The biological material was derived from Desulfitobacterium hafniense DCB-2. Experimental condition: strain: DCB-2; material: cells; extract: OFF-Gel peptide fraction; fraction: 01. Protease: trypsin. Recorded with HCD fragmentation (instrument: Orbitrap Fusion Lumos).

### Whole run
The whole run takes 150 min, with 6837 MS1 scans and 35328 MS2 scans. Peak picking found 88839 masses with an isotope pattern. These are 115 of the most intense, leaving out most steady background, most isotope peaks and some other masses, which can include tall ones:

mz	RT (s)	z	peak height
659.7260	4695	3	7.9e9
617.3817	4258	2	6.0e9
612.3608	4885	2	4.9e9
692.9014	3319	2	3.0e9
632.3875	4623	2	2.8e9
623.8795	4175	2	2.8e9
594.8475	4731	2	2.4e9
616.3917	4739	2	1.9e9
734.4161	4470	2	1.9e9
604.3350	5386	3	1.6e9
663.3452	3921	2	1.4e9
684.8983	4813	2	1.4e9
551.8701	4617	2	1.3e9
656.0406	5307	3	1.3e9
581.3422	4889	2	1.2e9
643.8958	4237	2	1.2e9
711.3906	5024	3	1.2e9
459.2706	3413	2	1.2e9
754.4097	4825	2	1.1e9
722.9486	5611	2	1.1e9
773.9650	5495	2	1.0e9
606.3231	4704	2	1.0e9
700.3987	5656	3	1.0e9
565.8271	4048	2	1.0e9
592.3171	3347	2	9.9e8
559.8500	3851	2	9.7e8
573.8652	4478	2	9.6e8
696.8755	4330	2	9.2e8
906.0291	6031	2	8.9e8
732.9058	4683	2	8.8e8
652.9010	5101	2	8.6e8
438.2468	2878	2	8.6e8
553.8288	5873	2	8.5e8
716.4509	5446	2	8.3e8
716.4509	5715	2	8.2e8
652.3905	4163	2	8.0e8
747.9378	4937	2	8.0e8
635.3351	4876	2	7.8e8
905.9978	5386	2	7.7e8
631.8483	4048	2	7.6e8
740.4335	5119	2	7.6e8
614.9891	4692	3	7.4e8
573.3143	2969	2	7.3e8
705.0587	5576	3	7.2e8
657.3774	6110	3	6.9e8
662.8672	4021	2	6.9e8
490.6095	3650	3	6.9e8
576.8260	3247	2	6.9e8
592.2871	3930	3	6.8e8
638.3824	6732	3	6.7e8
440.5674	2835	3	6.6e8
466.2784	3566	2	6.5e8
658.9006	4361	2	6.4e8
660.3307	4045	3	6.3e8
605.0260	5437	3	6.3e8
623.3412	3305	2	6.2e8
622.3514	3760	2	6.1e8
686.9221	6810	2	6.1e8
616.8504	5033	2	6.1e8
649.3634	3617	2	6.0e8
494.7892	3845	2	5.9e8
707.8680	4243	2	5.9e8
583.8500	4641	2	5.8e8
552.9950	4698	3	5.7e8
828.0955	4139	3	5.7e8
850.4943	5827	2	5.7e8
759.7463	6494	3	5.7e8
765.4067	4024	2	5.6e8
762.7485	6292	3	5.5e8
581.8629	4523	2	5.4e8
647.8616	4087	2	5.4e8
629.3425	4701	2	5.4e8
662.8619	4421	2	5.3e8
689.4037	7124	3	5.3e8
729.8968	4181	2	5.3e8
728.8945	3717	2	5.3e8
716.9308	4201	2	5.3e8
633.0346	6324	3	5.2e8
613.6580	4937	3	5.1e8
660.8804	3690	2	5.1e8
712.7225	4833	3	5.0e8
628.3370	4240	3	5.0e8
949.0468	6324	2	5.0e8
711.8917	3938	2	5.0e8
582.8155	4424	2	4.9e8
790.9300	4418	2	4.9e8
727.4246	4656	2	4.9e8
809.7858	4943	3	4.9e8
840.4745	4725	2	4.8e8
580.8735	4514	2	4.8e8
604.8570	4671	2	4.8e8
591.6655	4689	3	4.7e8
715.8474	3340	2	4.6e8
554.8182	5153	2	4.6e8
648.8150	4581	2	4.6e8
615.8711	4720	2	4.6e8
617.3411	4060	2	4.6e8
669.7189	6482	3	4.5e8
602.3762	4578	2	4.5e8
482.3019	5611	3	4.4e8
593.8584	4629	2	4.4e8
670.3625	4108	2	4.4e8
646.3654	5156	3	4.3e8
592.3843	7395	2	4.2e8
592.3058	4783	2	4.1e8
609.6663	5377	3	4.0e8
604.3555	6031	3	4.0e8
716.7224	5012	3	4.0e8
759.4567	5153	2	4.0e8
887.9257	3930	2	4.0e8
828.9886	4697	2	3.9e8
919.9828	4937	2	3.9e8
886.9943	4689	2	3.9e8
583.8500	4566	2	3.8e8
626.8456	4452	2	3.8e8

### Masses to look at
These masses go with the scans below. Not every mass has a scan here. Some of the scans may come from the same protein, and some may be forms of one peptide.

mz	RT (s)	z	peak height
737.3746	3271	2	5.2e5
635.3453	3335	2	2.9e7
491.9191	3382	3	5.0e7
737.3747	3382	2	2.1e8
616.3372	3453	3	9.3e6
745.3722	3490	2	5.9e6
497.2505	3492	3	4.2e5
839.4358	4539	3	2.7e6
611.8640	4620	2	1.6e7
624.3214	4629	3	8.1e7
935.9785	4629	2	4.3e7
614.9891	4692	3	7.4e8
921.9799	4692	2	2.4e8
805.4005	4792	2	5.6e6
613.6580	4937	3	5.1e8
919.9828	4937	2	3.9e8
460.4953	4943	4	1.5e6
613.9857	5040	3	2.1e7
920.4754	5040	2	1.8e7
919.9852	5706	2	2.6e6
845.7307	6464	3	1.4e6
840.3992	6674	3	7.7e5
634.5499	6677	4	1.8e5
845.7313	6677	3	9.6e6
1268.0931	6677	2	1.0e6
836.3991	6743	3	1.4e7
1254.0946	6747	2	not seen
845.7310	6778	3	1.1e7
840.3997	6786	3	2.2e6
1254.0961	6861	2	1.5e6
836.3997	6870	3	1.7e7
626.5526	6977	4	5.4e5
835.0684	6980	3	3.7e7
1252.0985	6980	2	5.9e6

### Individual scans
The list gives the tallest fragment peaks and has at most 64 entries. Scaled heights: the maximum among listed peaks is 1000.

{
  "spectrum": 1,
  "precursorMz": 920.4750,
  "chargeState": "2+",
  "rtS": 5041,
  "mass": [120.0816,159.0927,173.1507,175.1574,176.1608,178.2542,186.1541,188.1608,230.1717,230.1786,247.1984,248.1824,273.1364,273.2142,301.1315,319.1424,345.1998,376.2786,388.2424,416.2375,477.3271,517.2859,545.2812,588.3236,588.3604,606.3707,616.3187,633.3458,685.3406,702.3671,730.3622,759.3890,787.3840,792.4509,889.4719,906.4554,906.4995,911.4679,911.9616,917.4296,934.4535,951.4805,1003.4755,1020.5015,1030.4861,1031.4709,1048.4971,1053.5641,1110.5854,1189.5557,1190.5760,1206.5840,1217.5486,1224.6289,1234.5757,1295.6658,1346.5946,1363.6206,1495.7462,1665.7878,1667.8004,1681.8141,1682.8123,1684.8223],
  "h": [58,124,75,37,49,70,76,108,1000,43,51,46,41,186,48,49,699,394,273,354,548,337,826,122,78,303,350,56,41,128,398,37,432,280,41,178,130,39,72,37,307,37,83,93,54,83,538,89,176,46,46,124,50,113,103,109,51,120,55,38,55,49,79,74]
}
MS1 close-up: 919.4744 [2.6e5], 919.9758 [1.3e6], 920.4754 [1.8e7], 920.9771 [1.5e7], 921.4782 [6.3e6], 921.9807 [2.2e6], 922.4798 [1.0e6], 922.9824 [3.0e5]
Assignments:
mz,ion
230.1717,cleaved tag
545.2812,b3
345.1998,b1
477.3271,y2
1048.4971,b8
787.3840,b6
730.3622,b5
376.2786,y1
416.2375,b2
616.3187,b4
517.2859,a3
934.4535,b7
606.3707,y3
792.4509,y4
388.2424,a2
906.4554,a7
1110.5854,y7
906.4995,y5
702.3671,a5
159.0927,imm(W)
1206.5840,a9
588.3236,a4
1363.6206,b10
1224.6289,y8
1295.6658,y9
1234.5757,b9
1020.5015,a8
1053.5641,y6
1031.4709,b8-NH3
588.3604,y3-H2O
911.9616,prec-NH3^2+
120.0816,imm(F)
1495.7462,y11
1030.4861,b8-H2O
1346.5946,b10-NH3
1217.5486,b9-NH3
319.1424,int(NGF)
301.1315,int(NW)
889.4719,y5-NH3
273.1364,int(NW-CO)
911.4679,prec-H2O^2+
759.3890,a6
917.4296,b7-NH3
Possible identities:
1) (+229.16)-DAQ(+0.98)ANGFNWETK(+229.16), 0.99
Source protein: Peptidoglycan-binding LysM (Dhaf_2242, B8FSR2)

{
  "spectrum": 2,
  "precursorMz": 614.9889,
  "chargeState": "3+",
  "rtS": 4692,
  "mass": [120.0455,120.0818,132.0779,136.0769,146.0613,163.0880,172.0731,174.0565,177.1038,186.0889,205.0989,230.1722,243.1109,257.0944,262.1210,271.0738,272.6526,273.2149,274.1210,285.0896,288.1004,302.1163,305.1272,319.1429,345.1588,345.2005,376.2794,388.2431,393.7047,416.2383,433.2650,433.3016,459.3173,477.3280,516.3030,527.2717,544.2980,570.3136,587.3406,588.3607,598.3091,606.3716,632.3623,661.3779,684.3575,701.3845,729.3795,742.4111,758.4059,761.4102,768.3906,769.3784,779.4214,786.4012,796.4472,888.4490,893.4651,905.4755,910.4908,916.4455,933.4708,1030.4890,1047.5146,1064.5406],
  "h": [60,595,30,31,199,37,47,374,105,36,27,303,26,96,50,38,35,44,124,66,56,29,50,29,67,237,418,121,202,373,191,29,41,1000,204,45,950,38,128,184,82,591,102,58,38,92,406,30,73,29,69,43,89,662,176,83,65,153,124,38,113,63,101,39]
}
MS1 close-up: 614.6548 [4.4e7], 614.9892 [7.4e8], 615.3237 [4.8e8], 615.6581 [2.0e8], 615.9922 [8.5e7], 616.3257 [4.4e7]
Relative to scan 1, the neutral mass is about 3.01 Da heavier. The peaks in common include that scan's b1, b2, y1, y2 and y3.
Assignments:
mz,ion
477.3280,y2
544.2980,b3
786.4012,b6
120.0818,imm(F)
606.3716,y3
376.2794,y1
729.3795,b5
416.2383,b2
230.1722,cleaved tag
345.2005,b1
516.3030,a3
588.3607,y3-H2O
796.4472,y4
905.4755,a7
910.4908,y5
388.2431,a2
933.4708,b7
177.1038,int(GF-CO)
1047.5146,b8
701.3845,a5
779.4214,y4-NH3
598.3091,b4-NH3
758.4059,a6
768.3906,b6-H2O
893.4651,y5-NH3
1030.4890,b8-NH3
262.1210,int(FN)
305.1272,int(NW(+3.99))
172.0731,int(NG)
527.2717,b3-NH3
769.3784,b6-NH3
459.3173,y2-H2O
916.4455,b7-NH3
186.0889,int(AN)
319.1429,int(NGF)
205.0989,int(GF)
243.1109,int(ANG)
Possible identities:
1) (+229.16)-DAQANGFNW(+3.99)ETK(+229.16), 0.90
Source protein: Peptidoglycan-binding LysM (Dhaf_2242, B8FSR2)

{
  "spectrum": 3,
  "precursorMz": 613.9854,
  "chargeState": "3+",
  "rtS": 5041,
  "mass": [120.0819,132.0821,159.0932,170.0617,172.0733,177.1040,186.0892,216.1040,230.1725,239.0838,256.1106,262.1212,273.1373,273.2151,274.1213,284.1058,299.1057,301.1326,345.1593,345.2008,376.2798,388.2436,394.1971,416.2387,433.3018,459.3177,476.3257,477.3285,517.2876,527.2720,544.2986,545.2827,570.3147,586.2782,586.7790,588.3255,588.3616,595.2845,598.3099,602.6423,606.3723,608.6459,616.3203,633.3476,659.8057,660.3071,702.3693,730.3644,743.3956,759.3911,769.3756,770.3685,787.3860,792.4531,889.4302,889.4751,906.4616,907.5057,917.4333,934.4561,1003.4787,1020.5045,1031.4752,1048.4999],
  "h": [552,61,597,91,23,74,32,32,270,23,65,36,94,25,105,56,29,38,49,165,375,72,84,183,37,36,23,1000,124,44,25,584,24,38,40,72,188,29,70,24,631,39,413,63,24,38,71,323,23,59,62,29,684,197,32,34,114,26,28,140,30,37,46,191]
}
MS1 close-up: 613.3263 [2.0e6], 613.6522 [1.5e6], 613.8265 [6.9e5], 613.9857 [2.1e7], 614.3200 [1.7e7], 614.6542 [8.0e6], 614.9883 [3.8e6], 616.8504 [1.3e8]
Same neutral mass as scan 1, in a different charge state and at about the same time. The peaks in common include scan 1's b5, b6, b7, b8, y1, y2, y3 and y4.
Assignments:
mz,ion
477.3285,y2
787.3860,b6
606.3723,y3
159.0932,imm(W)
545.2827,b3
120.0819,imm(F)
616.3203,b4
376.2798,y1
730.3644,b5
230.1725,cleaved tag
792.4531,y4
1048.4999,b8
588.3616,y3-H2O
416.2387,b2
345.2008,b1
934.4561,b7
517.2876,a3
906.4616,a7
273.1373,int(NW-CO)
588.3255,a4
388.2436,a2
702.3693,a5
598.3099,b4-H2O
769.3756,b6-H2O
759.3911,a6
1031.4752,b8-NH3
527.2720,b3-H2O
301.1326,int(NW)
1020.5045,a8
459.3177,y2-H2O
262.1212,int(FN)
889.4751,y5-NH3
186.0892,int(AN)
917.4333,b7-NH3
172.0733,int(NG)
Possible identities:
1) (+229.16)-DAQ(+0.98)ANGFNWETK(+229.16), 0.99
Source protein: Peptidoglycan-binding LysM (Dhaf_2242, B8FSR2)

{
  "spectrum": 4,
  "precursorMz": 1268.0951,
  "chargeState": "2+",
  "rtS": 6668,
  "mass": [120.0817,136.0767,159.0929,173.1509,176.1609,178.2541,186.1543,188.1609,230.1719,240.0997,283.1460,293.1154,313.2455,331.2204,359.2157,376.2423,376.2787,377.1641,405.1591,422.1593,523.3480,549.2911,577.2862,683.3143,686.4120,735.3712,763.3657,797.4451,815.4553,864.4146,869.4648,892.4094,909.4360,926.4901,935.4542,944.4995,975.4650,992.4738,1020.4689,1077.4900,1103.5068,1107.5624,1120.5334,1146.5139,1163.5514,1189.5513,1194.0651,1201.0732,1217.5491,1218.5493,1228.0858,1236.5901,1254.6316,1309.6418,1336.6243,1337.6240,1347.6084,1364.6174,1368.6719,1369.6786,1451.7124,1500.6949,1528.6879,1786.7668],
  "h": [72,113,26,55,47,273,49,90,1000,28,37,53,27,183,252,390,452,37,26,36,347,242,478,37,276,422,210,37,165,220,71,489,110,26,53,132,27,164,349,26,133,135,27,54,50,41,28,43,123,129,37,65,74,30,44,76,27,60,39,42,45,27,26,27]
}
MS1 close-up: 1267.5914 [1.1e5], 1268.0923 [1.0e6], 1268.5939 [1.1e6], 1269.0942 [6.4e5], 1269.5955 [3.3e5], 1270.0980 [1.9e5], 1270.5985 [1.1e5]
Assignments:
mz,ion
230.1719,cleaved tag
892.4094,b4
577.2862,b2
376.2787,y1
735.3712,a3
1020.4689,b5
523.3480,y2
686.4120,y3
359.2157,b1
549.2911,a2
864.4146,a4
763.3657,b3
331.2204,a1
815.4553,y4
992.4738,a5
1107.5624,y6
1103.5068,b6-CH4SO
944.4995,y5
1218.5493,b7-CH4SO iso1
1217.5491,b7-CH4SO
136.0767,imm(Y)
1254.6316,y7
120.0817,imm(F)
1364.6174,b8-CH4SO
293.1154,int(YE)
1451.7124,y9-CH4SO
1369.6786,y8 iso1
1368.6719,y8
797.4451,y4-H2O
377.1641,int(W(+31.99)W-CO)
422.1593,int(YEE)
926.4901,y5-H2O
159.0929,imm(W)
405.1591,int(W(+31.99)W)
Possible identities:
1) (+229.16)-EW(+31.99)WEQM(+15.99)NFYEEYFK(+229.16), 0.90
Source protein: Peptidoglycan-binding LysM (Dhaf_2242, B8FSR2)

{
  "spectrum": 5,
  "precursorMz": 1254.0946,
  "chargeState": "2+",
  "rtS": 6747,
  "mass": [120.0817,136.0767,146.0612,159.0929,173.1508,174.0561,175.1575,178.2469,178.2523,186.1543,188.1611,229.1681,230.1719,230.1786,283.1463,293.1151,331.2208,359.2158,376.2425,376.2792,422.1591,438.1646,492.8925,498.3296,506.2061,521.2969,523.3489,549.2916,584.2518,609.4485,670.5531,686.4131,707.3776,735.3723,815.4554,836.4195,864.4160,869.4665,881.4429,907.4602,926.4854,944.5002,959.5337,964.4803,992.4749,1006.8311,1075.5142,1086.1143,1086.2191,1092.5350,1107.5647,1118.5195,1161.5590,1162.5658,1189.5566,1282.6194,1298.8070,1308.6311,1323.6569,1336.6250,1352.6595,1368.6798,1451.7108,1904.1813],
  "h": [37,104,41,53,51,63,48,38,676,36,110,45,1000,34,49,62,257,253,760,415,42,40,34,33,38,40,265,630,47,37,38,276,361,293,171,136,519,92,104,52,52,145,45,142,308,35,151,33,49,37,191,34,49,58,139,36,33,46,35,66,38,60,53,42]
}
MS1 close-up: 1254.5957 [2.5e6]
Relative to scan 4, the neutral mass is about 28.00 Da lighter. Shared peaks include that scan's b1, y1, y2, y3, y4, y5, y6 and y8. Shifted by that mass: scan 4's b2 to 549.2916, b3 to 735.3723, b4 to 864.4160, b5 to 992.4749.
Assignments:
mz,ion
230.1719,cleaved tag
549.2916,b2
864.4160,b4
376.2792,y1
707.3776,a3
992.4749,b5
735.3723,b3
686.4131,y3
523.3489,y2
331.2208,a1
359.2158,b1
1107.5647,y6
815.4554,y4
1075.5142,b6-CH4SO
944.5002,y5
964.4803,a5
1189.5566,b7-CH4SO
836.4195,a4
136.0767,imm(Y)
1336.6250,b8-CH4SO
293.1151,int(YE)
1368.6798,y8
159.0929,imm(W)
1451.7108,y9-CH4SO
926.4854,y5-H2O
422.1591,int(YEE)
521.2969,a2
506.2061,int(W(+3.99)WE)
120.0817,imm(F)
Possible identities:
1) (+229.16)-EW(+3.99)WEQM(+15.99)NFYEEYFK(+229.16), 0.90
Source protein: Peptidoglycan-binding LysM (Dhaf_2242, B8FSR2)

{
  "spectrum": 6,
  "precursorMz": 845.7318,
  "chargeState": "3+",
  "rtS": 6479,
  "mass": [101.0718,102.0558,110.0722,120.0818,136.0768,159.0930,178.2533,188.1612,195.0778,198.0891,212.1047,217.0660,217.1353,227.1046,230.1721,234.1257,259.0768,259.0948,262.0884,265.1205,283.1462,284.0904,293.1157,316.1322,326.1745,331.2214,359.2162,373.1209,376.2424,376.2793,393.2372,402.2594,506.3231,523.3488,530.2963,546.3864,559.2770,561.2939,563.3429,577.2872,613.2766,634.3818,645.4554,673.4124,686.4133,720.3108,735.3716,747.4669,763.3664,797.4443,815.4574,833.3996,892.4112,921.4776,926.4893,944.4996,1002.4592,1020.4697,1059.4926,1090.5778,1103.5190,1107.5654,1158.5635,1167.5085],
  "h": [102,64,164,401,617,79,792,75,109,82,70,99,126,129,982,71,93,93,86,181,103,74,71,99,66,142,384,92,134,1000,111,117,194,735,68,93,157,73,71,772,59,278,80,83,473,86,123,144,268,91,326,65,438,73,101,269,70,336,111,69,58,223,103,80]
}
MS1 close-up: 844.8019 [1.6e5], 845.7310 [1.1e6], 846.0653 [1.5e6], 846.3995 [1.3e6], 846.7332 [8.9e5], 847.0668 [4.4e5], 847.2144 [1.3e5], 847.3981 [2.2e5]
The same neutral mass as scan 4, at another charge, but 3 min earlier. The peaks in common include that scan's b4, b5, y1, y2, y3, y4, y5 and y6.
Assignments:
mz,ion
376.2793,y1
230.1721,cleaved tag
577.2872,b2
523.3488,y2
136.0768,imm(Y)
686.4133,y3
892.4112,b4
120.0818,imm(F)
359.2162,b1
1020.4697,b5
815.4574,y4
944.4996,y5
763.3664,b3
1107.5654,y6
506.3231,y2-NH3
265.1205,int(YE-CO)
559.2770,b2-H2O
331.2214,a1
735.3716,a3
101.0718,imm(Q)
926.4893,y5-H2O
316.1322,int(WE)
259.0948,int(EE)
797.4443,y4-H2O
262.0884,int(M(+15.99)N)
1167.5085,b6
159.0930,imm(W)
293.1157,int(YE)
1002.4592,b5-H2O
102.0558,imm(E)
Possible identities:
1) (+229.16)-EW(+31.99)WEQM(+15.99)NFYEEYFK(+229.16), 0.90
Source protein: Peptidoglycan-binding LysM (Dhaf_2242, B8FSR2)

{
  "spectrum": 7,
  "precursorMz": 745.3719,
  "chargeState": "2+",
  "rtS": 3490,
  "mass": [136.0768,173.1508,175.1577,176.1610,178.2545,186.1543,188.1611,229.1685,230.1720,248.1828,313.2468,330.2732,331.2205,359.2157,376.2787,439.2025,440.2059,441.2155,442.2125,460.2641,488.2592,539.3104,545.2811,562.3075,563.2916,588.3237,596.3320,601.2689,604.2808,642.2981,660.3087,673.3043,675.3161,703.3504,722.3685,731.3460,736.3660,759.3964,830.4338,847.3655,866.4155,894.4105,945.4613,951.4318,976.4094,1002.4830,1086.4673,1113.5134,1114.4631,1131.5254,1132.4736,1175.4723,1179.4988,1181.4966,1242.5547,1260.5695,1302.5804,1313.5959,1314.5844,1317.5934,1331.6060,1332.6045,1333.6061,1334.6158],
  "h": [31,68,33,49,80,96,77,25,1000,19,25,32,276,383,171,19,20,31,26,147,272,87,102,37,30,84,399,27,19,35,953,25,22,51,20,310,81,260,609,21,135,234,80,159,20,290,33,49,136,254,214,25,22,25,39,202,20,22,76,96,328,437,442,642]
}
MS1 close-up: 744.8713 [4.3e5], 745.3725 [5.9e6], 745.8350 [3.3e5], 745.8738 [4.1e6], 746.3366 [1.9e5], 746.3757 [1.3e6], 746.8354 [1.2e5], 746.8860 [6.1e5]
Assignments:
mz,ion
230.1720,cleaved tag
660.3087,b4
830.4338,y5
596.3320,y3
359.2157,b1
731.3460,b5
1002.4830,y7
331.2205,a1
488.2592,b2
759.3964,y4
1131.5254,y8
894.4105,b6
376.2787,y1
951.4318,b7
460.2641,a2
1114.4631,b8
866.4155,a6
545.2811,b3
539.3104,y2
736.3660,prec-H2O^2+
945.4613,y6
703.3504,a5
1113.5134,y8-H2O
642.2981,b4-H2O
1086.4673,a8
136.0768,imm(Y)
Possible identities:
1) (+229.16)-EEGDAYGM(+31.99)K(+229.16), 0.90
Source protein: Peptidoglycan-binding LysM (Dhaf_2242, B8FSR2)

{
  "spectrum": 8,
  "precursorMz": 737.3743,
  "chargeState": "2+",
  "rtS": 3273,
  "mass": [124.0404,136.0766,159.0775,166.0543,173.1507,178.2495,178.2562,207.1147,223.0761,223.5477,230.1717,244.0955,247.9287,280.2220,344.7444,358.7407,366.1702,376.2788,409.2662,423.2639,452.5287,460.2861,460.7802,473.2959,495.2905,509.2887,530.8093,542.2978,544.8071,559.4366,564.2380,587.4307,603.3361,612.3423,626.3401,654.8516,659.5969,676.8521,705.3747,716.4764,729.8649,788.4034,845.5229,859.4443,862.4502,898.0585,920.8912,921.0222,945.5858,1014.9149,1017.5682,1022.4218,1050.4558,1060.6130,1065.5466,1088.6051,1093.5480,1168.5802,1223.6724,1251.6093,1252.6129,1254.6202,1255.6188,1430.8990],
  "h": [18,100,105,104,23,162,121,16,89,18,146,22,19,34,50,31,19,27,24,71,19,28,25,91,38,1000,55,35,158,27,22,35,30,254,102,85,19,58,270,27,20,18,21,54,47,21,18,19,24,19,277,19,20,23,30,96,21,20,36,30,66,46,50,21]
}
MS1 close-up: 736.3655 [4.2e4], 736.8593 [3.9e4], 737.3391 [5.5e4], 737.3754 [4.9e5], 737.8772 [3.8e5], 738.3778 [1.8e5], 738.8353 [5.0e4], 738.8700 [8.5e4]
Assignments:
mz,ion
509.2887,b5^2+
1017.5682,b5
705.3747,prec-CH4SO^2+
544.8071,b6^2+
230.1717,cleaved tag
159.0775,y2-CH4SO
166.0543,y1
626.3401,b7^2+
136.0766,imm(Y)
1088.6051,b6
223.0761,y2
654.8516,b8^2+
587.4307,b1
716.4764,b2
559.4366,a1
1060.6130,a6
244.0955,int(GDA)
845.5229,b3
Possible identities:
1) (+229.16)-K(+229.16)EEGDAYGM(+15.99), 0.99
Source protein: Peptidoglycan-binding LysM (Dhaf_2242, B8FSR2)

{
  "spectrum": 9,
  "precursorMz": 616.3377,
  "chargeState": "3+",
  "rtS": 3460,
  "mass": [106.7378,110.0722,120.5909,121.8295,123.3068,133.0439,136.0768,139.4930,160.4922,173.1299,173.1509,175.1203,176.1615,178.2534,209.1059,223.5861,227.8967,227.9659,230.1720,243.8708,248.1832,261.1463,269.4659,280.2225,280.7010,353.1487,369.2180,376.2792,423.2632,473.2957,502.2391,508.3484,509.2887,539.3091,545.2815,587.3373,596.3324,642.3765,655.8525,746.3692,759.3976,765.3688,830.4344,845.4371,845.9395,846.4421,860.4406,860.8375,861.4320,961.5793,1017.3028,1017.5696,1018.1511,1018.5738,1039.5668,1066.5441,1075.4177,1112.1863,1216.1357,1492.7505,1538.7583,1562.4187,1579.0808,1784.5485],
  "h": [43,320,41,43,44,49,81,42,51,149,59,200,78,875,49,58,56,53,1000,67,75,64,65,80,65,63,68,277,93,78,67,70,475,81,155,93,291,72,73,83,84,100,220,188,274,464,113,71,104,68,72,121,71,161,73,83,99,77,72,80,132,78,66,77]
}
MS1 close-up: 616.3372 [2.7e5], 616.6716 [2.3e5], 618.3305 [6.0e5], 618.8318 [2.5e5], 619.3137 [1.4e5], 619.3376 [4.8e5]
Relative to scan 7, this peptide measures about 357.26 Da heavier. Recurring here: that scan's y1, y2, y3, y4 and y5. Shifted by that mass: scan 7's b4 to 1017.5696 (b5 here).
Assignments:
mz,ion
230.1720,cleaved tag
509.2887,b5^2+
596.3324,y3
376.2792,y1
830.4344,y5
1017.5696,b5
423.2632,b3^2+
759.3976,y4
136.0768,imm(Y)
539.3091,y2
Possible identities:
1) (+229.16)-K(+229.16)EEGDAYGM(+31.99)K(+229.16), 0.90
Source protein: Peptidoglycan-binding LysM (Dhaf_2242, B8FSR2)

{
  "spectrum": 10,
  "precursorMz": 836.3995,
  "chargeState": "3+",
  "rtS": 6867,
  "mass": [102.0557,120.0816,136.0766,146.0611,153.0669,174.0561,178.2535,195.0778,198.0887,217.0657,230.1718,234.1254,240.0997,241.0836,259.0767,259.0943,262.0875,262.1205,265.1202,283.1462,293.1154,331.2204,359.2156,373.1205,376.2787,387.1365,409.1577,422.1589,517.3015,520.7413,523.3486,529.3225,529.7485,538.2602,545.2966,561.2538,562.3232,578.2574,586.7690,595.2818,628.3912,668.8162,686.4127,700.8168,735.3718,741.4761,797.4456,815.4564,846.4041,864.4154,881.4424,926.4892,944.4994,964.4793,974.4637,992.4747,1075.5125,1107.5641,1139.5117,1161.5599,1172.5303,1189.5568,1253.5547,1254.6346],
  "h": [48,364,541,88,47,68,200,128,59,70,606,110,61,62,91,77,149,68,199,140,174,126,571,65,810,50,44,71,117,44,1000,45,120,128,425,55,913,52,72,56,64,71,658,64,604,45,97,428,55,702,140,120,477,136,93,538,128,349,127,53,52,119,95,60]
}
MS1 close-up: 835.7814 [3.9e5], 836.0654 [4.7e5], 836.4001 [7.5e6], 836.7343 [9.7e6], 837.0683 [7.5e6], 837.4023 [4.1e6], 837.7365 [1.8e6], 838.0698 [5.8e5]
Same neutral mass as scan 5, at another charge, but 2 min later. A modification may sit on another residue here, which would move the fragments between the two sites. The peaks in common include scan 5's b4, b5, y1, y2, y3, y4, y5 and y6.
Assignments:
mz,ion
523.3486,y2
376.2787,y1
864.4154,b4
686.4127,y3
230.1718,cleaved tag
735.3718,b3
359.2156,b1
136.0766,imm(Y)
992.4747,b5
944.4994,y5
815.4564,y4
545.2966,b2
120.0816,imm(F)
1107.5641,y6
265.1202,int(YE-CO)
293.1154,int(YE)
262.0875,int(M(+15.99)N)
964.4793,a5
1075.5125,b6-CH4SO
1139.5117,b6
331.2204,a1
926.4892,y5-H2O
1189.5568,b7-CH4SO
517.3015,a2
234.1254,int(NF-CO)
797.4456,y4-H2O
1253.5547,b7
974.4637,b5-H2O
259.0943,int(EE)
422.1589,int(YEE)
262.1205,int(NF)
241.0836,int(EE-H2O)
1254.6346,y7
846.4041,b4-H2O
102.0557,imm(E)
409.1577,int(M(+15.99)NF)
Possible identities:
1) (+229.16)-EWW(+3.99)EQM(+15.99)NFYEEYFK(+229.16), 0.90
Source protein: Peptidoglycan-binding LysM (Dhaf_2242, B8FSR2)

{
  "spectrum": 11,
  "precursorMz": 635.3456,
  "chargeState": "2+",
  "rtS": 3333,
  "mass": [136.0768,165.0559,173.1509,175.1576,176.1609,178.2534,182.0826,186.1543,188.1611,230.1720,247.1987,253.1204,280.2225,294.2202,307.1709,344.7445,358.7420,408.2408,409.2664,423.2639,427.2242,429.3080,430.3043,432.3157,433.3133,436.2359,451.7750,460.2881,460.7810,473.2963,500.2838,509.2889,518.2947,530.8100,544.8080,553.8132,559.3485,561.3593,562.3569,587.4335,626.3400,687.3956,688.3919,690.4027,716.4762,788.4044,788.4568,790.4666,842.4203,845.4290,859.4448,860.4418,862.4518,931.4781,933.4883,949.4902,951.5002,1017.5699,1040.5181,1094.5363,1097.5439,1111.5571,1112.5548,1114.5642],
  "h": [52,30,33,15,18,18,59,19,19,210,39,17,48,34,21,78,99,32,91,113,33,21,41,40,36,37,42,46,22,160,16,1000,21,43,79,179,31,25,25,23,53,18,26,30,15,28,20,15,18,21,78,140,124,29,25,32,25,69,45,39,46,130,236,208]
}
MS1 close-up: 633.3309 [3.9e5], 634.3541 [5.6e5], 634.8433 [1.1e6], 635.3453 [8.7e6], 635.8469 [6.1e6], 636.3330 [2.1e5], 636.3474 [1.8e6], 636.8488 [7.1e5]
Compared with scan 8, this peptide measures about 204.06 Da lighter. The peaks in common include that scan's b1, b2, b5, b5^2+ and b6^2+.
Assignments:
mz,ion
509.2889,b5^2+
230.1720,cleaved tag
544.8080,b6^2+
1017.5699,b5
182.0826,y1
626.3400,prec-H2O^2+
136.0768,imm(Y)
451.7750,b4^2+
587.4335,b1
253.1204,y2
500.2838,b5-H2O^2+
716.4762,b2
Possible identities:
1) (+229.16)-K(+229.16)EEGDAY, 0.95
Source protein: Peptidoglycan-binding LysM (Dhaf_2242, B8FSR2)

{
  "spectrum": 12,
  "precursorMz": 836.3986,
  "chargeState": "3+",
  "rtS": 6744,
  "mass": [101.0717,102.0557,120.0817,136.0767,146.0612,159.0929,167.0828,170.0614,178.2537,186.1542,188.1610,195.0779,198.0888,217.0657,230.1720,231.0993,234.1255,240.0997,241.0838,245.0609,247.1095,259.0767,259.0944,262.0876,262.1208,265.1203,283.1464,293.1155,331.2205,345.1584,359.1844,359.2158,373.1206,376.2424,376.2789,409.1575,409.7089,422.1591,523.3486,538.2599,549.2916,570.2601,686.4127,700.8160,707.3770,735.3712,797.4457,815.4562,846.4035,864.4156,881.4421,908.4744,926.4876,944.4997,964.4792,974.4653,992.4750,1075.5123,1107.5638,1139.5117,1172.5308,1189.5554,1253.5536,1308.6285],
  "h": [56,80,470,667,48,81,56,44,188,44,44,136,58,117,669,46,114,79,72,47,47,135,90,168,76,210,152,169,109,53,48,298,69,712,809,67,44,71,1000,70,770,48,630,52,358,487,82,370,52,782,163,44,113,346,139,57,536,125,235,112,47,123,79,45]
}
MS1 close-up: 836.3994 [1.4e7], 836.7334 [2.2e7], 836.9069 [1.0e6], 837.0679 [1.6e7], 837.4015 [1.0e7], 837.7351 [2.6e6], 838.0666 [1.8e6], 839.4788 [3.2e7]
The same neutral mass as scan 5, in a different charge state and at about the same time. Recurring here: that scan's b4, b5, y1, y2, y3, y4, y5 and y6.
Assignments:
mz,ion
523.3486,y2
376.2789,y1
864.4156,b4
549.2916,b2
230.1720,cleaved tag
136.0767,imm(Y)
686.4127,y3
992.4750,b5
735.3712,b3
120.0817,imm(F)
815.4562,y4
707.3770,a3
944.4997,y5
359.2158,b1
1107.5638,y6
265.1203,int(YE-CO)
293.1155,int(YE)
262.0876,int(M(+15.99)N)
964.4792,a5
1075.5123,b6-CH4SO
1189.5554,b7-CH4SO
234.1255,int(NF-CO)
926.4876,y5-H2O
1139.5117,b6
331.2205,a1
259.0944,int(EE)
797.4457,y4-H2O
159.0929,imm(W)
102.0557,imm(E)
1253.5536,b7
262.1208,int(NF)
241.0838,int(EE-H2O)
422.1591,int(YEE)
409.1575,int(M(+15.99)NF)
974.4653,b5-H2O
101.0717,imm(Q)
846.4035,b4-H2O
231.0993,int(EE-CO)
Possible identities:
1) (+229.16)-EW(+3.99)WEQM(+15.99)NFYEEYFK(+229.16), 0.90
Source protein: Peptidoglycan-binding LysM (Dhaf_2242, B8FSR2)

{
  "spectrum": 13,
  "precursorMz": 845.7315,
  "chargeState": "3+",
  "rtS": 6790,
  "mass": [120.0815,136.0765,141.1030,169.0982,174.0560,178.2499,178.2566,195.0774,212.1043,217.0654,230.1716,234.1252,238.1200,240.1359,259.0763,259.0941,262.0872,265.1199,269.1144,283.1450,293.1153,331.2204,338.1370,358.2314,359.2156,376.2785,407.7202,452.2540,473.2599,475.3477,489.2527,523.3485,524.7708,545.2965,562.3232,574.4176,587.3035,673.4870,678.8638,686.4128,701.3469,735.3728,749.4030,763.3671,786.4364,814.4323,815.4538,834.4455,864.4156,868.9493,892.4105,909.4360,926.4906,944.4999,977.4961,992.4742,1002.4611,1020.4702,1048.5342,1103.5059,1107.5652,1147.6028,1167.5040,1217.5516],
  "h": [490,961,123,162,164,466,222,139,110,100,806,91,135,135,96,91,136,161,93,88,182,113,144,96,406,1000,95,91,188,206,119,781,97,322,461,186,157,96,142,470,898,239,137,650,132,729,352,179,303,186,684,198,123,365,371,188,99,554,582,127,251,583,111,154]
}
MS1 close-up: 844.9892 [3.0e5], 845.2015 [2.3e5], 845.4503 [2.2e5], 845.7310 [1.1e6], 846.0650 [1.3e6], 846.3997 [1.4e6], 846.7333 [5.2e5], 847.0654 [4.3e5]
The same precursor as scan 6, but 5 min later. A modification may sit on another residue here, which would move the fragments between the two sites. Shared peaks include that scan's b5, b6, y1, y2, y3, y4, y5 and y6.
Assignments:
mz,ion
376.2785,y1
136.0765,imm(Y)
230.1716,cleaved tag
523.3485,y2
892.4105,b4
763.3671,b3
1020.4702,b5
120.0815,imm(F)
686.4128,y3
359.2156,b1
944.4999,y5
815.4538,y4
545.2965,b2
864.4156,a4
1107.5652,y6
735.3728,a3
992.4742,a5
293.1153,int(YE)
265.1199,int(YE-CO)
1217.5516,b7-CH4SO
262.0872,int(M(+15.99)N)
1103.5059,b6-CH4SO
926.4906,y5-H2O
331.2204,a1
1167.5040,b6
1002.4611,b5-H2O
259.0941,int(EE)
Possible identities:
1) (+229.16)-EWW(+31.99)EQM(+15.99)NFYEEYFK(+229.16), 0.90
Source protein: Peptidoglycan-binding LysM (Dhaf_2242, B8FSR2)

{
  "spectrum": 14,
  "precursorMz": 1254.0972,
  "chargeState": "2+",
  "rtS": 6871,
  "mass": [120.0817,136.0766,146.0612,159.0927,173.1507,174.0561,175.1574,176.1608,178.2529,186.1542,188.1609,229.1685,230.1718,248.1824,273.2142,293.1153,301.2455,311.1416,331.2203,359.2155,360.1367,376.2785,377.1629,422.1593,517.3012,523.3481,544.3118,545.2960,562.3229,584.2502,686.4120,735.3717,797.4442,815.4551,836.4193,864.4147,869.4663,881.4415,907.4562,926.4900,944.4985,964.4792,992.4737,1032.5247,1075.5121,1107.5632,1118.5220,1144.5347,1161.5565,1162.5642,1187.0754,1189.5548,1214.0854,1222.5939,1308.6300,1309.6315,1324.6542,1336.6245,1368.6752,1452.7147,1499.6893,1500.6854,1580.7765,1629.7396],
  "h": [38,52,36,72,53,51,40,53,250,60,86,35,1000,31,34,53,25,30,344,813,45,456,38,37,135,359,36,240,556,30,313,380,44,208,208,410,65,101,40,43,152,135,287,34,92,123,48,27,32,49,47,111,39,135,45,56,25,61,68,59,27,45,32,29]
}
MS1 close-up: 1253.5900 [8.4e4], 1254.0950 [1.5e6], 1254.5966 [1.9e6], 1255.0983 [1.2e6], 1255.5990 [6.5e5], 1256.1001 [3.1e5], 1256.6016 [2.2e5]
Same neutral mass as scan 10, in a different charge state and at about the same time. Recurring here: that scan's b4, b5, y1, y2, y3, y4, y5 and y6.
Assignments:
mz,ion
230.1718,cleaved tag
359.2155,b1
376.2785,y1
864.4147,b4
735.3717,b3
523.3481,y2
331.2203,a1
686.4120,y3
992.4737,b5
545.2960,b2
836.4193,a4
815.4551,y4
944.4985,y5
517.3012,a2
964.4792,a5
1107.5632,y6
1189.5548,b7-CH4SO
1075.5121,b6-CH4SO
159.0927,imm(W)
1368.6752,y8
1336.6245,b8-CH4SO
293.1153,int(YE)
136.0766,imm(Y)
1500.6854,b9-CH4SO iso1
797.4442,y4-H2O
926.4900,y5-H2O
377.1629,int(WW(+3.99))
120.0817,imm(F)
422.1593,int(YEE)
311.1416,int(FY)
1499.6893,b9-CH4SO
Possible identities:
1) (+229.16)-EWW(+3.99)EQM(+15.99)NFYEEYFK(+229.16), 0.90
Source protein: Peptidoglycan-binding LysM (Dhaf_2242, B8FSR2)

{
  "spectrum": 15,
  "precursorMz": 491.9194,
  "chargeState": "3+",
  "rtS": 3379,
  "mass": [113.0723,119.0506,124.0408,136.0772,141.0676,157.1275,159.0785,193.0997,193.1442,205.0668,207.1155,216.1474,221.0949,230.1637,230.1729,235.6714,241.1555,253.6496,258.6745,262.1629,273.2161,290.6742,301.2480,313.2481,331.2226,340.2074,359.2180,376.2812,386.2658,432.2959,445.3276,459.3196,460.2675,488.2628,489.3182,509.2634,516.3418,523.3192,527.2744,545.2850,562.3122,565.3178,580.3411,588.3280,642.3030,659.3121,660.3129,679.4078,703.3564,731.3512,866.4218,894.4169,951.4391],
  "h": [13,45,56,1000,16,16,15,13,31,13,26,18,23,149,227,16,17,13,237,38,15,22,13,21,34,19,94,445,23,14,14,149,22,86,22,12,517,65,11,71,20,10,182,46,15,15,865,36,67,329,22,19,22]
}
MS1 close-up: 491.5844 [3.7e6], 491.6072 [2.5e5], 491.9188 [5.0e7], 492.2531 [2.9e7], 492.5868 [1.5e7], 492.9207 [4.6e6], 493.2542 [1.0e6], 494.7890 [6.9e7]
Relative to scan 7, this peptide measures about 15.99 Da lighter. The peaks in common include that scan's b1, b2, b3, b4, b5, b6, b7 and y1. Moved by the same mass: that scan's y2 to 523.3192, y3 to 580.3411.
Assignments:
mz,ion
136.0772,imm(Y)
660.3129,b4
516.3418,y3-CH4SO
376.2812,y1
731.3512,b5
258.6745,y3-CH4SO^2+
230.1729,cleaved tag
580.3411,y3
459.3196,y2-CH4SO
230.1637,y2-CH4SO^2+
359.2180,b1
488.2628,b2
545.2850,b3
703.3564,a5
523.3192,y2
262.1629,y2^2+
679.4078,y4-CH4SO
331.2226,a1
221.0949,int(YG)
460.2675,a2
866.4218,a6
290.6742,y3^2+
951.4391,b7
894.4169,b6
642.3030,b4-H2O
205.0668,int(GM(+15.99))
253.6496,y2-NH3^2+
193.0997,int(YG-CO)
527.2744,b3-H2O
Possible identities:
1) (+229.16)-EEGDAYGM(+15.99)K(+229.16), 0.99
Source protein: Peptidoglycan-binding LysM (Dhaf_2242, B8FSR2)

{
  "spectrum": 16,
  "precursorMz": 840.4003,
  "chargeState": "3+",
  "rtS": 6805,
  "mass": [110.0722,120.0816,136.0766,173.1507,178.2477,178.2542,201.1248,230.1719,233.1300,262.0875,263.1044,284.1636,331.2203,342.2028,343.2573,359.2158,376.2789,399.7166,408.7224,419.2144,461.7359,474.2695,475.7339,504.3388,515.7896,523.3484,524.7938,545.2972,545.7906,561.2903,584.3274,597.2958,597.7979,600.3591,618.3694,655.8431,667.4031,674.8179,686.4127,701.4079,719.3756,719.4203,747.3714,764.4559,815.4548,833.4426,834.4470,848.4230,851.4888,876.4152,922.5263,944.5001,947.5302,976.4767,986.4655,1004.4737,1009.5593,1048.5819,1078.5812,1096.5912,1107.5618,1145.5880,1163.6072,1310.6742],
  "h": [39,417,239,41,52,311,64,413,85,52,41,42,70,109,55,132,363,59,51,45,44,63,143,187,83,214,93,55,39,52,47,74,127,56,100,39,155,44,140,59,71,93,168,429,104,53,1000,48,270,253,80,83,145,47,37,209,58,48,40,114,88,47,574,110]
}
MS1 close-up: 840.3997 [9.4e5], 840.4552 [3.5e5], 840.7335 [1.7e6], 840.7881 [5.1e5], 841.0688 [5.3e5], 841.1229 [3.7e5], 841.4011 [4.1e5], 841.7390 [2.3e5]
Assignments:
mz,ion
120.0816,imm(F)
230.1719,cleaved tag
376.2789,y1
876.4152,b4
136.0766,imm(Y)
523.3484,y2
1004.4737,b5
747.3714,b3
686.4127,y3
359.2158,b1
815.4548,y4
1107.5618,y6
944.5001,y5
719.3756,a3
331.2203,a1
399.7166,y4-NH3^2+
561.2903,b2
848.4230,a4
976.4767,a5
986.4655,b5-H2O
Possible identities:
1) (+229.16)-EW(+15.99)WEQM(+15.99)NFYEEYFK(+229.16), 0.35
2) (+229.16)-EWW(+15.99)EQM(+15.99)NFYEEYFK(+229.16), 0.35
Source protein: Peptidoglycan-binding LysM (Dhaf_2242, B8FSR2), if the peptide is right

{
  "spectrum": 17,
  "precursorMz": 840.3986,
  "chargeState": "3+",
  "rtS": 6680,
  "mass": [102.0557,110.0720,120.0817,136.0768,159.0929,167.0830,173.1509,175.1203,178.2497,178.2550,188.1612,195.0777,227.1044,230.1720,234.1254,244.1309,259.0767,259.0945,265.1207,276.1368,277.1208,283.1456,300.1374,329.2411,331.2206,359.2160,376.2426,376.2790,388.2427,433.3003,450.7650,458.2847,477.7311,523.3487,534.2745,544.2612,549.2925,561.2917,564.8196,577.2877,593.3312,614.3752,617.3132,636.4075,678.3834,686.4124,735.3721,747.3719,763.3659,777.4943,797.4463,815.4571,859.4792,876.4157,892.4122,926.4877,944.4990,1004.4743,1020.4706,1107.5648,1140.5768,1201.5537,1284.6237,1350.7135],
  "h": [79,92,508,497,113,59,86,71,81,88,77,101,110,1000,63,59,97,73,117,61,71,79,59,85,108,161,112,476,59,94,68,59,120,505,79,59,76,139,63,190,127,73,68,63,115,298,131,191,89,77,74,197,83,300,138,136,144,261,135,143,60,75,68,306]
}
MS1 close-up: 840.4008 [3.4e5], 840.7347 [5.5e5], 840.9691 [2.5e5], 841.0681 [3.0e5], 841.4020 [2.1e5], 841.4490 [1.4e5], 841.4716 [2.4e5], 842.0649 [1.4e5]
Against scan 14, the neutral mass is about 11.99 Da heavier. Recurring here: scan 14's b1, y1, y2, y3, y4, y5 and y6. Shifted by that mass: that scan's b3 to 747.3719, b4 to 876.4157, b5 to 1004.4743.
Assignments:
mz,ion
230.1720,cleaved tag
120.0817,imm(F)
523.3487,y2
136.0768,imm(Y)
376.2790,y1
876.4157,b4
686.4124,y3
1004.4743,b5
815.4571,y4
747.3719,b3
359.2160,b1
944.4990,y5
1107.5648,y6
561.2917,b2
926.4877,y5-H2O
159.0929,imm(W)
331.2206,a1
102.0557,imm(E)
1201.5537,b7-CH4SO
797.4463,y4-H2O
259.0945,int(EE)
Possible identities:
1) (+229.16)-EW(+15.99)WEQM(+15.99)NFYEEYFK(+229.16), 0.70
2) (+229.16)-EW(+15.99)W(+15.99)EQMNFYEEYFK(+229.16), 0.05
Source protein: Peptidoglycan-binding LysM (Dhaf_2242, B8FSR2), if the peptide is right

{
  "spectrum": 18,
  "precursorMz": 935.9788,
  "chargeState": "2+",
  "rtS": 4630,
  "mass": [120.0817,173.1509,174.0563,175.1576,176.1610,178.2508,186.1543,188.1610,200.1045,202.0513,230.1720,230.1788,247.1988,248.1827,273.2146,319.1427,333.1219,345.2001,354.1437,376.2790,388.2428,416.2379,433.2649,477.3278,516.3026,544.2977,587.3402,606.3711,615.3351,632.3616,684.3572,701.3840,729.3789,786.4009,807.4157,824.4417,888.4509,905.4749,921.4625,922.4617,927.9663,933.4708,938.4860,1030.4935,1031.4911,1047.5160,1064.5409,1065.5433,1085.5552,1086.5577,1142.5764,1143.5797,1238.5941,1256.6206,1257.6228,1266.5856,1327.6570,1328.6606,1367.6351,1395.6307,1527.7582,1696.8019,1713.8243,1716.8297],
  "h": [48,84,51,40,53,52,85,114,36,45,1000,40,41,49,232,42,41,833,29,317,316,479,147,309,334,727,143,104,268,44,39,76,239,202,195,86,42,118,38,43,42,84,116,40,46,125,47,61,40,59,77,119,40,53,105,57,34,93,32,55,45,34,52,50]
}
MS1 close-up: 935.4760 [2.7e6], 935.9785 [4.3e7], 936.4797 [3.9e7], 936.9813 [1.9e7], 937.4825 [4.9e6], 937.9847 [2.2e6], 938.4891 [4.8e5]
Against scan 2, this peptide measures about 28.00 Da heavier. Shared peaks include scan 2's b3, b5, b6, b7, b8, y1, y2 and y3. Moved by the same mass: scan 2's y4 to 824.4417, y5 to 938.4860.
Assignments:
mz,ion
230.1720,cleaved tag
345.2001,b1
544.2977,b3
416.2379,b2
516.3026,a3
376.2790,y1
388.2428,a2
477.3278,y2
615.3351,b4
729.3789,b5
786.4009,b6
807.4157,y4-NH3
587.3402,a4
1047.5160,b8
905.4749,a7
938.4860,y5
606.3711,y3
824.4417,y4
933.4708,b7
1142.5764,y7
701.3840,a5
1256.6206,y8
120.0817,imm(F)
1031.4911,b8-NH3 iso1
922.4617,y5-NH3 iso1
319.1427,int(NGF)
333.1219,int(NW(+31.99))
1030.4935,b8-NH3
1085.5552,y6
921.4625,y5-NH3
200.1045,int(AQ)
1327.6570,y9
Possible identities:
1) (+229.16)-DAQANGFNW(+31.99)ETK(+229.16), 0.90
Source protein: Peptidoglycan-binding LysM (Dhaf_2242, B8FSR2)

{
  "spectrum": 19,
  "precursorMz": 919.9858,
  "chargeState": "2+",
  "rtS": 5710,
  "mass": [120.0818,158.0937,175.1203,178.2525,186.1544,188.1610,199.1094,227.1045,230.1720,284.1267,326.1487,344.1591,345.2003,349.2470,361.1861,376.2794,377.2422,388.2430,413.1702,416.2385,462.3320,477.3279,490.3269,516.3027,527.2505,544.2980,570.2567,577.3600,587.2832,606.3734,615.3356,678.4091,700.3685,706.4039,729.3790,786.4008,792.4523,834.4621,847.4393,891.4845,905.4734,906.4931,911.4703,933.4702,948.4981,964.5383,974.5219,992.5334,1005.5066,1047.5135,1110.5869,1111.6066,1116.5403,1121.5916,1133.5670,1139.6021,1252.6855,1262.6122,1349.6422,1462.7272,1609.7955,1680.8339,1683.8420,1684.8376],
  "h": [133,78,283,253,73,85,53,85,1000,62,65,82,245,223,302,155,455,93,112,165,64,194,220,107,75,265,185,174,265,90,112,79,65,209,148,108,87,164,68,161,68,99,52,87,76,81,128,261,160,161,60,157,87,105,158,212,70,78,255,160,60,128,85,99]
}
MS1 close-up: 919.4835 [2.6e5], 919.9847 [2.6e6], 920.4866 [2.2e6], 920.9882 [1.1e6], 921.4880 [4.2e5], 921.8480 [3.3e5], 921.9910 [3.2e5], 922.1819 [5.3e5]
Compared with scan 3, the neutral mass is about 0.98 Da lighter. The peaks in common include scan 3's b1, b2, y1, y2, y3 and y4. Shifted by that mass: scan 3's b3 to 544.2980, b4 to 615.3356, b5 to 729.3790, b6 to 786.4008, b7 to 933.4702.
Assignments:
mz,ion
230.1720,cleaved tag
544.2980,b3
345.2003,b1
477.3279,y2
416.2385,b2
1047.5135,b8
376.2794,y1
729.3790,b5
120.0818,imm(F)
615.3356,b4
786.4008,b6
516.3027,a3
906.4931,y5
388.2430,a2
606.3734,y3
792.4523,y4
933.4702,b7
905.4734,a7
1110.5869,y7
911.4703,prec-NH3^2+
Possible identities:
1) (+229.16)-DAQANGFNWETK(+229.16), 0.99
Source protein: Peptidoglycan-binding LysM (Dhaf_2242, B8FSR2)

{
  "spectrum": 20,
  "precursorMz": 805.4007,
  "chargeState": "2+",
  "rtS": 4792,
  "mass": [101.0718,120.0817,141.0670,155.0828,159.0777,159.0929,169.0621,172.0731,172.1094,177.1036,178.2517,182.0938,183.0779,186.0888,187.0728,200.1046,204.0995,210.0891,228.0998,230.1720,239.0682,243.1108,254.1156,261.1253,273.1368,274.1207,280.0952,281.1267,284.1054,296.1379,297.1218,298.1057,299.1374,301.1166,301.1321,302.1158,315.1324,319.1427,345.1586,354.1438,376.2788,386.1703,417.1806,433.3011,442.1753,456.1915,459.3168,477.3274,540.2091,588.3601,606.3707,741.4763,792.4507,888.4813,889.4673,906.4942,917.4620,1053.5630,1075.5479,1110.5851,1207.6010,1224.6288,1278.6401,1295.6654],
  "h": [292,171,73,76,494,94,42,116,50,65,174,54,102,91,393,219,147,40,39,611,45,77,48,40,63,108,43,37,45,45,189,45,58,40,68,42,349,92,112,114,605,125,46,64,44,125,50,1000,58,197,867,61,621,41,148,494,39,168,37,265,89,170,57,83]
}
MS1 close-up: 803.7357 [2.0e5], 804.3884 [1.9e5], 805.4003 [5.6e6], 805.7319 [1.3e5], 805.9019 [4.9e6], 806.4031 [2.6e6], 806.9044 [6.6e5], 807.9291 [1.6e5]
Compared with scan 19, this peptide measures about 229.17 Da lighter. Shared peaks include scan 19's y1, y2, y3, y4, y5 and y7. Moved by the same mass: that scan's b2 to 187.0728, b3 to 315.1324, b4 to 386.1703.
Assignments:
mz,ion
477.3274,y2
606.3707,y3
792.4507,y4
230.1720,cleaved tag
376.2788,y1
159.0777,a2
906.4942,y5
187.0728,b2
315.1324,b3
101.0718,imm(Q)
1110.5851,y7
200.1046,int(AQ)
588.3601,y3-H2O
297.1218,b3-H2O
120.0817,imm(F)
1224.6288,y8
1053.5630,y6
889.4673,y5-NH3
386.1703,b4
172.0731,int(NG)
159.0929,imm(W)
319.1427,int(NGF)
186.0888,int(AN)
1207.6010,y8-NH3
1295.6654,y9
243.1108,int(ANG)
301.1321,int(NW)
273.1368,int(NW-CO)
540.2091,b6-NH3
1278.6401,y9-NH3
172.1094,int(AQ-CO)
459.3168,y2-H2O
417.1806,int(WET)
298.1057,b3-NH3
169.0621,b2-H2O
888.4813,y5-H2O
Possible identities:
1) DAQANGFNWETK(+229.16), 0.99
Source protein: Peptidoglycan-binding LysM (Dhaf_2242, B8FSR2)

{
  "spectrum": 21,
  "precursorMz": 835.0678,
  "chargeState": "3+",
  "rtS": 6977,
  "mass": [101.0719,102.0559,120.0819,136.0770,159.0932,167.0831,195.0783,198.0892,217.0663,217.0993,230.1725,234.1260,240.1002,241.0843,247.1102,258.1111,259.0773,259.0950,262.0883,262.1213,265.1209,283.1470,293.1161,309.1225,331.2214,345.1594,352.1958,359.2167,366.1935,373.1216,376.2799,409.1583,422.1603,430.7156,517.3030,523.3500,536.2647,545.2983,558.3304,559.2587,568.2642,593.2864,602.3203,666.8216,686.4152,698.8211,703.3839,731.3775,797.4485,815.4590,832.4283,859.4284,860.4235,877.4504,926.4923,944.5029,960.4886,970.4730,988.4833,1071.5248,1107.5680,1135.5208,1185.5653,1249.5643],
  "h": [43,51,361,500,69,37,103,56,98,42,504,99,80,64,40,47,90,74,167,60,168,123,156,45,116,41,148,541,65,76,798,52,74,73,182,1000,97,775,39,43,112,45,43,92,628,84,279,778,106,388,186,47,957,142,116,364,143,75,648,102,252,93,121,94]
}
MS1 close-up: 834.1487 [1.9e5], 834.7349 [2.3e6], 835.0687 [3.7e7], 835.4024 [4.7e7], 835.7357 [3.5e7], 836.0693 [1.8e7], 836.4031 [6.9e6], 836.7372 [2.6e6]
Compared with scan 12, this peptide measures about 3.99 Da lighter. The peaks in common include scan 12's b1, y1, y2, y3, y4, y5 and y6. Shifted by that mass: scan 12's b2 to 545.2983, b3 to 731.3775, b4 to 860.4235, b5 to 988.4833, b6 to 1135.5208.
Assignments:
mz,ion
523.3500,y2
860.4235,b4
376.2799,y1
731.3775,b3
545.2983,b2
988.4833,b5
686.4152,y3
359.2167,b1
230.1725,cleaved tag
136.0770,imm(Y)
815.4590,y4
944.5029,y5
120.0819,imm(F)
703.3839,a3
1107.5680,y6
832.4283,a4
517.3030,a2
265.1209,int(YE-CO)
262.0883,int(M(+15.99)N)
293.1161,int(YE)
960.4886,a5
1185.5653,b7-CH4SO
926.4923,y5-H2O
331.2214,a1
797.4485,y4-H2O
1071.5248,b6-CH4SO
234.1260,int(NF-CO)
1249.5643,b7
1135.5208,b6
240.1002,int(EQ-H2O)
970.4730,b5-H2O
259.0950,int(EE)
422.1603,int(YEE)
159.0932,imm(W)
241.0843,int(EE-H2O)
262.1213,int(NF)
409.1583,int(M(+15.99)NF)
102.0559,imm(E)
258.1111,int(EQ)
101.0719,imm(Q)
Possible identities:
1) (+229.16)-EWWEQM(+15.99)NFYEEYFK(+229.16), 0.99
Source protein: Peptidoglycan-binding LysM (Dhaf_2242, B8FSR2)

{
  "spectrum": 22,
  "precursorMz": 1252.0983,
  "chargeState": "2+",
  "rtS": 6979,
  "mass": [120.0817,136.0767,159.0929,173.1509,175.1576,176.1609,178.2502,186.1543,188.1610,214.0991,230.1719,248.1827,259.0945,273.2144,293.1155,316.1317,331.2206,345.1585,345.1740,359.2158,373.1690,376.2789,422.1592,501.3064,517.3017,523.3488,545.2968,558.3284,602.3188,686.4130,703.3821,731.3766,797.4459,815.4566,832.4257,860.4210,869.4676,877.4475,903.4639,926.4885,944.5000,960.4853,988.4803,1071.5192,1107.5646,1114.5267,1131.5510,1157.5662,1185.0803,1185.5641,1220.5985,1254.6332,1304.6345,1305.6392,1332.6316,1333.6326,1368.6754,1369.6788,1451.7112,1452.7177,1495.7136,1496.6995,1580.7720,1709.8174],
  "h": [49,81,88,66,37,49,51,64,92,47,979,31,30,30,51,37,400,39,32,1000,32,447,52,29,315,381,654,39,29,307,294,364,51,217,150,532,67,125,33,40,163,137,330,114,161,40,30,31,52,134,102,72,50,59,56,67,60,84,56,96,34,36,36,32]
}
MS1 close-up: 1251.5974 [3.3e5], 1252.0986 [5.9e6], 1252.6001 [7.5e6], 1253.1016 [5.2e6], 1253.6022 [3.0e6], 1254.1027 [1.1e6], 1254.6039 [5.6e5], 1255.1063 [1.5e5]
The same neutral mass as scan 21, in a different charge state and at about the same time. The peaks in common include that scan's b4, b5, y1, y2, y3, y4, y5 and y6.
Assignments:
mz,ion
359.2158,b1
230.1719,cleaved tag
545.2968,b2
860.4210,b4
376.2789,y1
331.2206,a1
523.3488,y2
731.3766,b3
988.4803,b5
517.3017,a2
686.4130,y3
703.3821,a3
815.4566,y4
944.5000,y5
1107.5646,y6
832.4257,a4
960.4853,a5
1185.5641,b7-CH4SO
1071.5192,b6-CH4SO
1452.7177,y9-CH4SO iso1
159.0929,imm(W)
1369.6788,y8 iso1
136.0767,imm(Y)
1254.6332,y7
1333.6326,b8-CH4SO iso1
1368.6754,y8
1332.6316,b8-CH4SO
1451.7112,y9-CH4SO
422.1592,int(YEE)
293.1155,int(YE)
797.4459,y4-H2O
120.0817,imm(F)
926.4885,y5-H2O
316.1317,int(WE)
373.1690,int(WW)
345.1740,int(WW-CO)
259.0945,int(EE)
Possible identities:
1) (+229.16)-EWWEQM(+15.99)NFYEEYFK(+229.16), 0.99
Source protein: Peptidoglycan-binding LysM (Dhaf_2242, B8FSR2)

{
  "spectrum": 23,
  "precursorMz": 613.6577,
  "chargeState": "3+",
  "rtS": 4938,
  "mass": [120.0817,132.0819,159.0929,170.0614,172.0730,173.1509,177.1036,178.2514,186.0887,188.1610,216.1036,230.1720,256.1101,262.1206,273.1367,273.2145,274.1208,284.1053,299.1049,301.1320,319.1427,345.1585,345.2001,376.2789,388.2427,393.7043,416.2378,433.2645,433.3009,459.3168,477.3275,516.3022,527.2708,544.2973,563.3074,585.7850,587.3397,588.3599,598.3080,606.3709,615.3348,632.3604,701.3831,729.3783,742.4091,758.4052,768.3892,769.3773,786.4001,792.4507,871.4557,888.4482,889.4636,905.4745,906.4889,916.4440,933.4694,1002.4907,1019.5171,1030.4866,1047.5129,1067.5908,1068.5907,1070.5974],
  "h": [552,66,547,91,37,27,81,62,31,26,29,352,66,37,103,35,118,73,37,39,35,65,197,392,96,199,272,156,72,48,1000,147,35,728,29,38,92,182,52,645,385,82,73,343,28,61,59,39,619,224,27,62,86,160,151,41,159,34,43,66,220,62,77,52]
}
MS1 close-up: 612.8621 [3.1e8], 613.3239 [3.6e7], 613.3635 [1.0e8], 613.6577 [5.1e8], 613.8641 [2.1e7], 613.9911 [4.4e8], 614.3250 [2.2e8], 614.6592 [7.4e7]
Same neutral mass as scan 19, in a different charge state, but 13 min earlier. The peaks in common include scan 19's b6, b7, b8, y1, y2, y3, y4 and y5.
Assignments:
mz,ion
477.3275,y2
544.2973,b3
606.3709,y3
786.4001,b6
120.0817,imm(F)
159.0929,imm(W)
376.2789,y1
615.3348,b4
230.1720,cleaved tag
729.3783,b5
416.2378,b2
792.4507,y4
1047.5129,b8
345.2001,b1
588.3599,y3-H2O
905.4745,a7
933.4694,b7
906.4889,y5
516.3022,a3
273.1367,int(NW-CO)
388.2427,a2
587.3397,a4
889.4636,y5-NH3
701.3831,a5
1030.4866,b8-NH3
758.4052,a6
768.3892,b6-H2O
598.3080,b4-NH3
459.3168,y2-H2O
1019.5171,a8
916.4440,b7-NH3
301.1320,int(NW)
769.3773,b6-NH3
172.0730,int(NG)
262.1206,int(FN)
527.2708,b3-NH3
319.1427,int(NGF)
186.0887,int(AN)
Possible identities:
1) (+229.16)-DAQANGFNWETK(+229.16), 0.99
Source protein: Peptidoglycan-binding LysM (Dhaf_2242, B8FSR2)

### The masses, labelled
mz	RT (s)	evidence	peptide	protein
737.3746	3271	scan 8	(+229.16)-K(+229.16)EEGDAYGM(+15.99)	Peptidoglycan-binding LysM (B8FSR2)
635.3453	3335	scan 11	(+229.16)-K(+229.16)EEGDAY	Peptidoglycan-binding LysM (B8FSR2)
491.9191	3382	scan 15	(+229.16)-EEGDAYGM(+15.99)K(+229.16)	Peptidoglycan-binding LysM (B8FSR2)
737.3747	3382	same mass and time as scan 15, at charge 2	(+229.16)-EEGDAYGM(+15.99)K(+229.16)	Peptidoglycan-binding LysM (B8FSR2)
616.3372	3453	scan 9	(+229.16)-K(+229.16)EEGDAYGM(+31.99)K(+229.16)	Peptidoglycan-binding LysM (B8FSR2)
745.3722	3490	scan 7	(+229.16)-EEGDAYGM(+31.99)K(+229.16)	Peptidoglycan-binding LysM (B8FSR2)
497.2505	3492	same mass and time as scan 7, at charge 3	(+229.16)-EEGDAYGM(+31.99)K(+229.16)	Peptidoglycan-binding LysM (B8FSR2)
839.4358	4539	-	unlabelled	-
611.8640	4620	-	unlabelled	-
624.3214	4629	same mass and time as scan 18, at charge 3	(+229.16)-DAQANGFNW(+31.99)ETK(+229.16)	Peptidoglycan-binding LysM (B8FSR2)
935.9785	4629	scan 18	(+229.16)-DAQANGFNW(+31.99)ETK(+229.16)	Peptidoglycan-binding LysM (B8FSR2)
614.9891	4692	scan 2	(+229.16)-DAQANGFNW(+3.99)ETK(+229.16)	Peptidoglycan-binding LysM (B8FSR2)
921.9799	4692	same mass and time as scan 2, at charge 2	(+229.16)-DAQANGFNW(+3.99)ETK(+229.16)	Peptidoglycan-binding LysM (B8FSR2)
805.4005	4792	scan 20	DAQANGFNWETK(+229.16)	Peptidoglycan-binding LysM (B8FSR2)
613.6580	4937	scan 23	(+229.16)-DAQANGFNWETK(+229.16)	Peptidoglycan-binding LysM (B8FSR2)
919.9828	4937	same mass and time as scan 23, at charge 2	(+229.16)-DAQANGFNWETK(+229.16)	Peptidoglycan-binding LysM (B8FSR2)
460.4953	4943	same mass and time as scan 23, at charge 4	(+229.16)-DAQANGFNWETK(+229.16)	Peptidoglycan-binding LysM (B8FSR2)
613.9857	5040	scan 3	(+229.16)-DAQ(+0.98)ANGFNWETK(+229.16)	Peptidoglycan-binding LysM (B8FSR2)
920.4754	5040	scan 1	(+229.16)-DAQ(+0.98)ANGFNWETK(+229.16)	Peptidoglycan-binding LysM (B8FSR2)
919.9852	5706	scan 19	(+229.16)-DAQANGFNWETK(+229.16)	Peptidoglycan-binding LysM (B8FSR2)
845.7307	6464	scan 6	(+229.16)-EW(+31.99)WEQM(+15.99)NFYEEYFK(+229.16)	Peptidoglycan-binding LysM (B8FSR2)
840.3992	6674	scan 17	(+229.16)-EW(+15.99)WEQM(+15.99)NFYEEYFK(+229.16) (uncertain)	Peptidoglycan-binding LysM (B8FSR2), if the peptide is right
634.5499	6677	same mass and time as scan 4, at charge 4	(+229.16)-EW(+31.99)WEQM(+15.99)NFYEEYFK(+229.16)	Peptidoglycan-binding LysM (B8FSR2)
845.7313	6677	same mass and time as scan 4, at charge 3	(+229.16)-EW(+31.99)WEQM(+15.99)NFYEEYFK(+229.16)	Peptidoglycan-binding LysM (B8FSR2)
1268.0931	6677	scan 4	(+229.16)-EW(+31.99)WEQM(+15.99)NFYEEYFK(+229.16)	Peptidoglycan-binding LysM (B8FSR2)
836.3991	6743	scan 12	(+229.16)-EW(+3.99)WEQM(+15.99)NFYEEYFK(+229.16)	Peptidoglycan-binding LysM (B8FSR2)
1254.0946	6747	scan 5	(+229.16)-EW(+3.99)WEQM(+15.99)NFYEEYFK(+229.16)	Peptidoglycan-binding LysM (B8FSR2)
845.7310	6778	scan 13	(+229.16)-EWW(+31.99)EQM(+15.99)NFYEEYFK(+229.16)	Peptidoglycan-binding LysM (B8FSR2)
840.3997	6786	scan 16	(+229.16)-EW(+15.99)WEQM(+15.99)NFYEEYFK(+229.16) (only a guess)	Peptidoglycan-binding LysM (B8FSR2), if the peptide is right
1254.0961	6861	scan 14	(+229.16)-EWW(+3.99)EQM(+15.99)NFYEEYFK(+229.16)	Peptidoglycan-binding LysM (B8FSR2)
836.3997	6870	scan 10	(+229.16)-EWW(+3.99)EQM(+15.99)NFYEEYFK(+229.16)	Peptidoglycan-binding LysM (B8FSR2)
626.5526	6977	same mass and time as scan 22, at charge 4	(+229.16)-EWWEQM(+15.99)NFYEEYFK(+229.16)	Peptidoglycan-binding LysM (B8FSR2)
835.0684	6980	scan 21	(+229.16)-EWWEQM(+15.99)NFYEEYFK(+229.16)	Peptidoglycan-binding LysM (B8FSR2)
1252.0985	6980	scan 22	(+229.16)-EWWEQM(+15.99)NFYEEYFK(+229.16)	Peptidoglycan-binding LysM (B8FSR2)

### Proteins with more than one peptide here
- Scans 1, 2, 3, 4, 5, 6, 7, 8, 9, 10, 11, 12, 13, 14, 15, 18, 19, 20, 21, 22 and 23: 6 peptides of Peptidoglycan-binding LysM (Dhaf_2242, B8FSR2). These scans cover residues 210-231 and 239-252 of its 334 residues. Scans 16 and 17 may belong here too.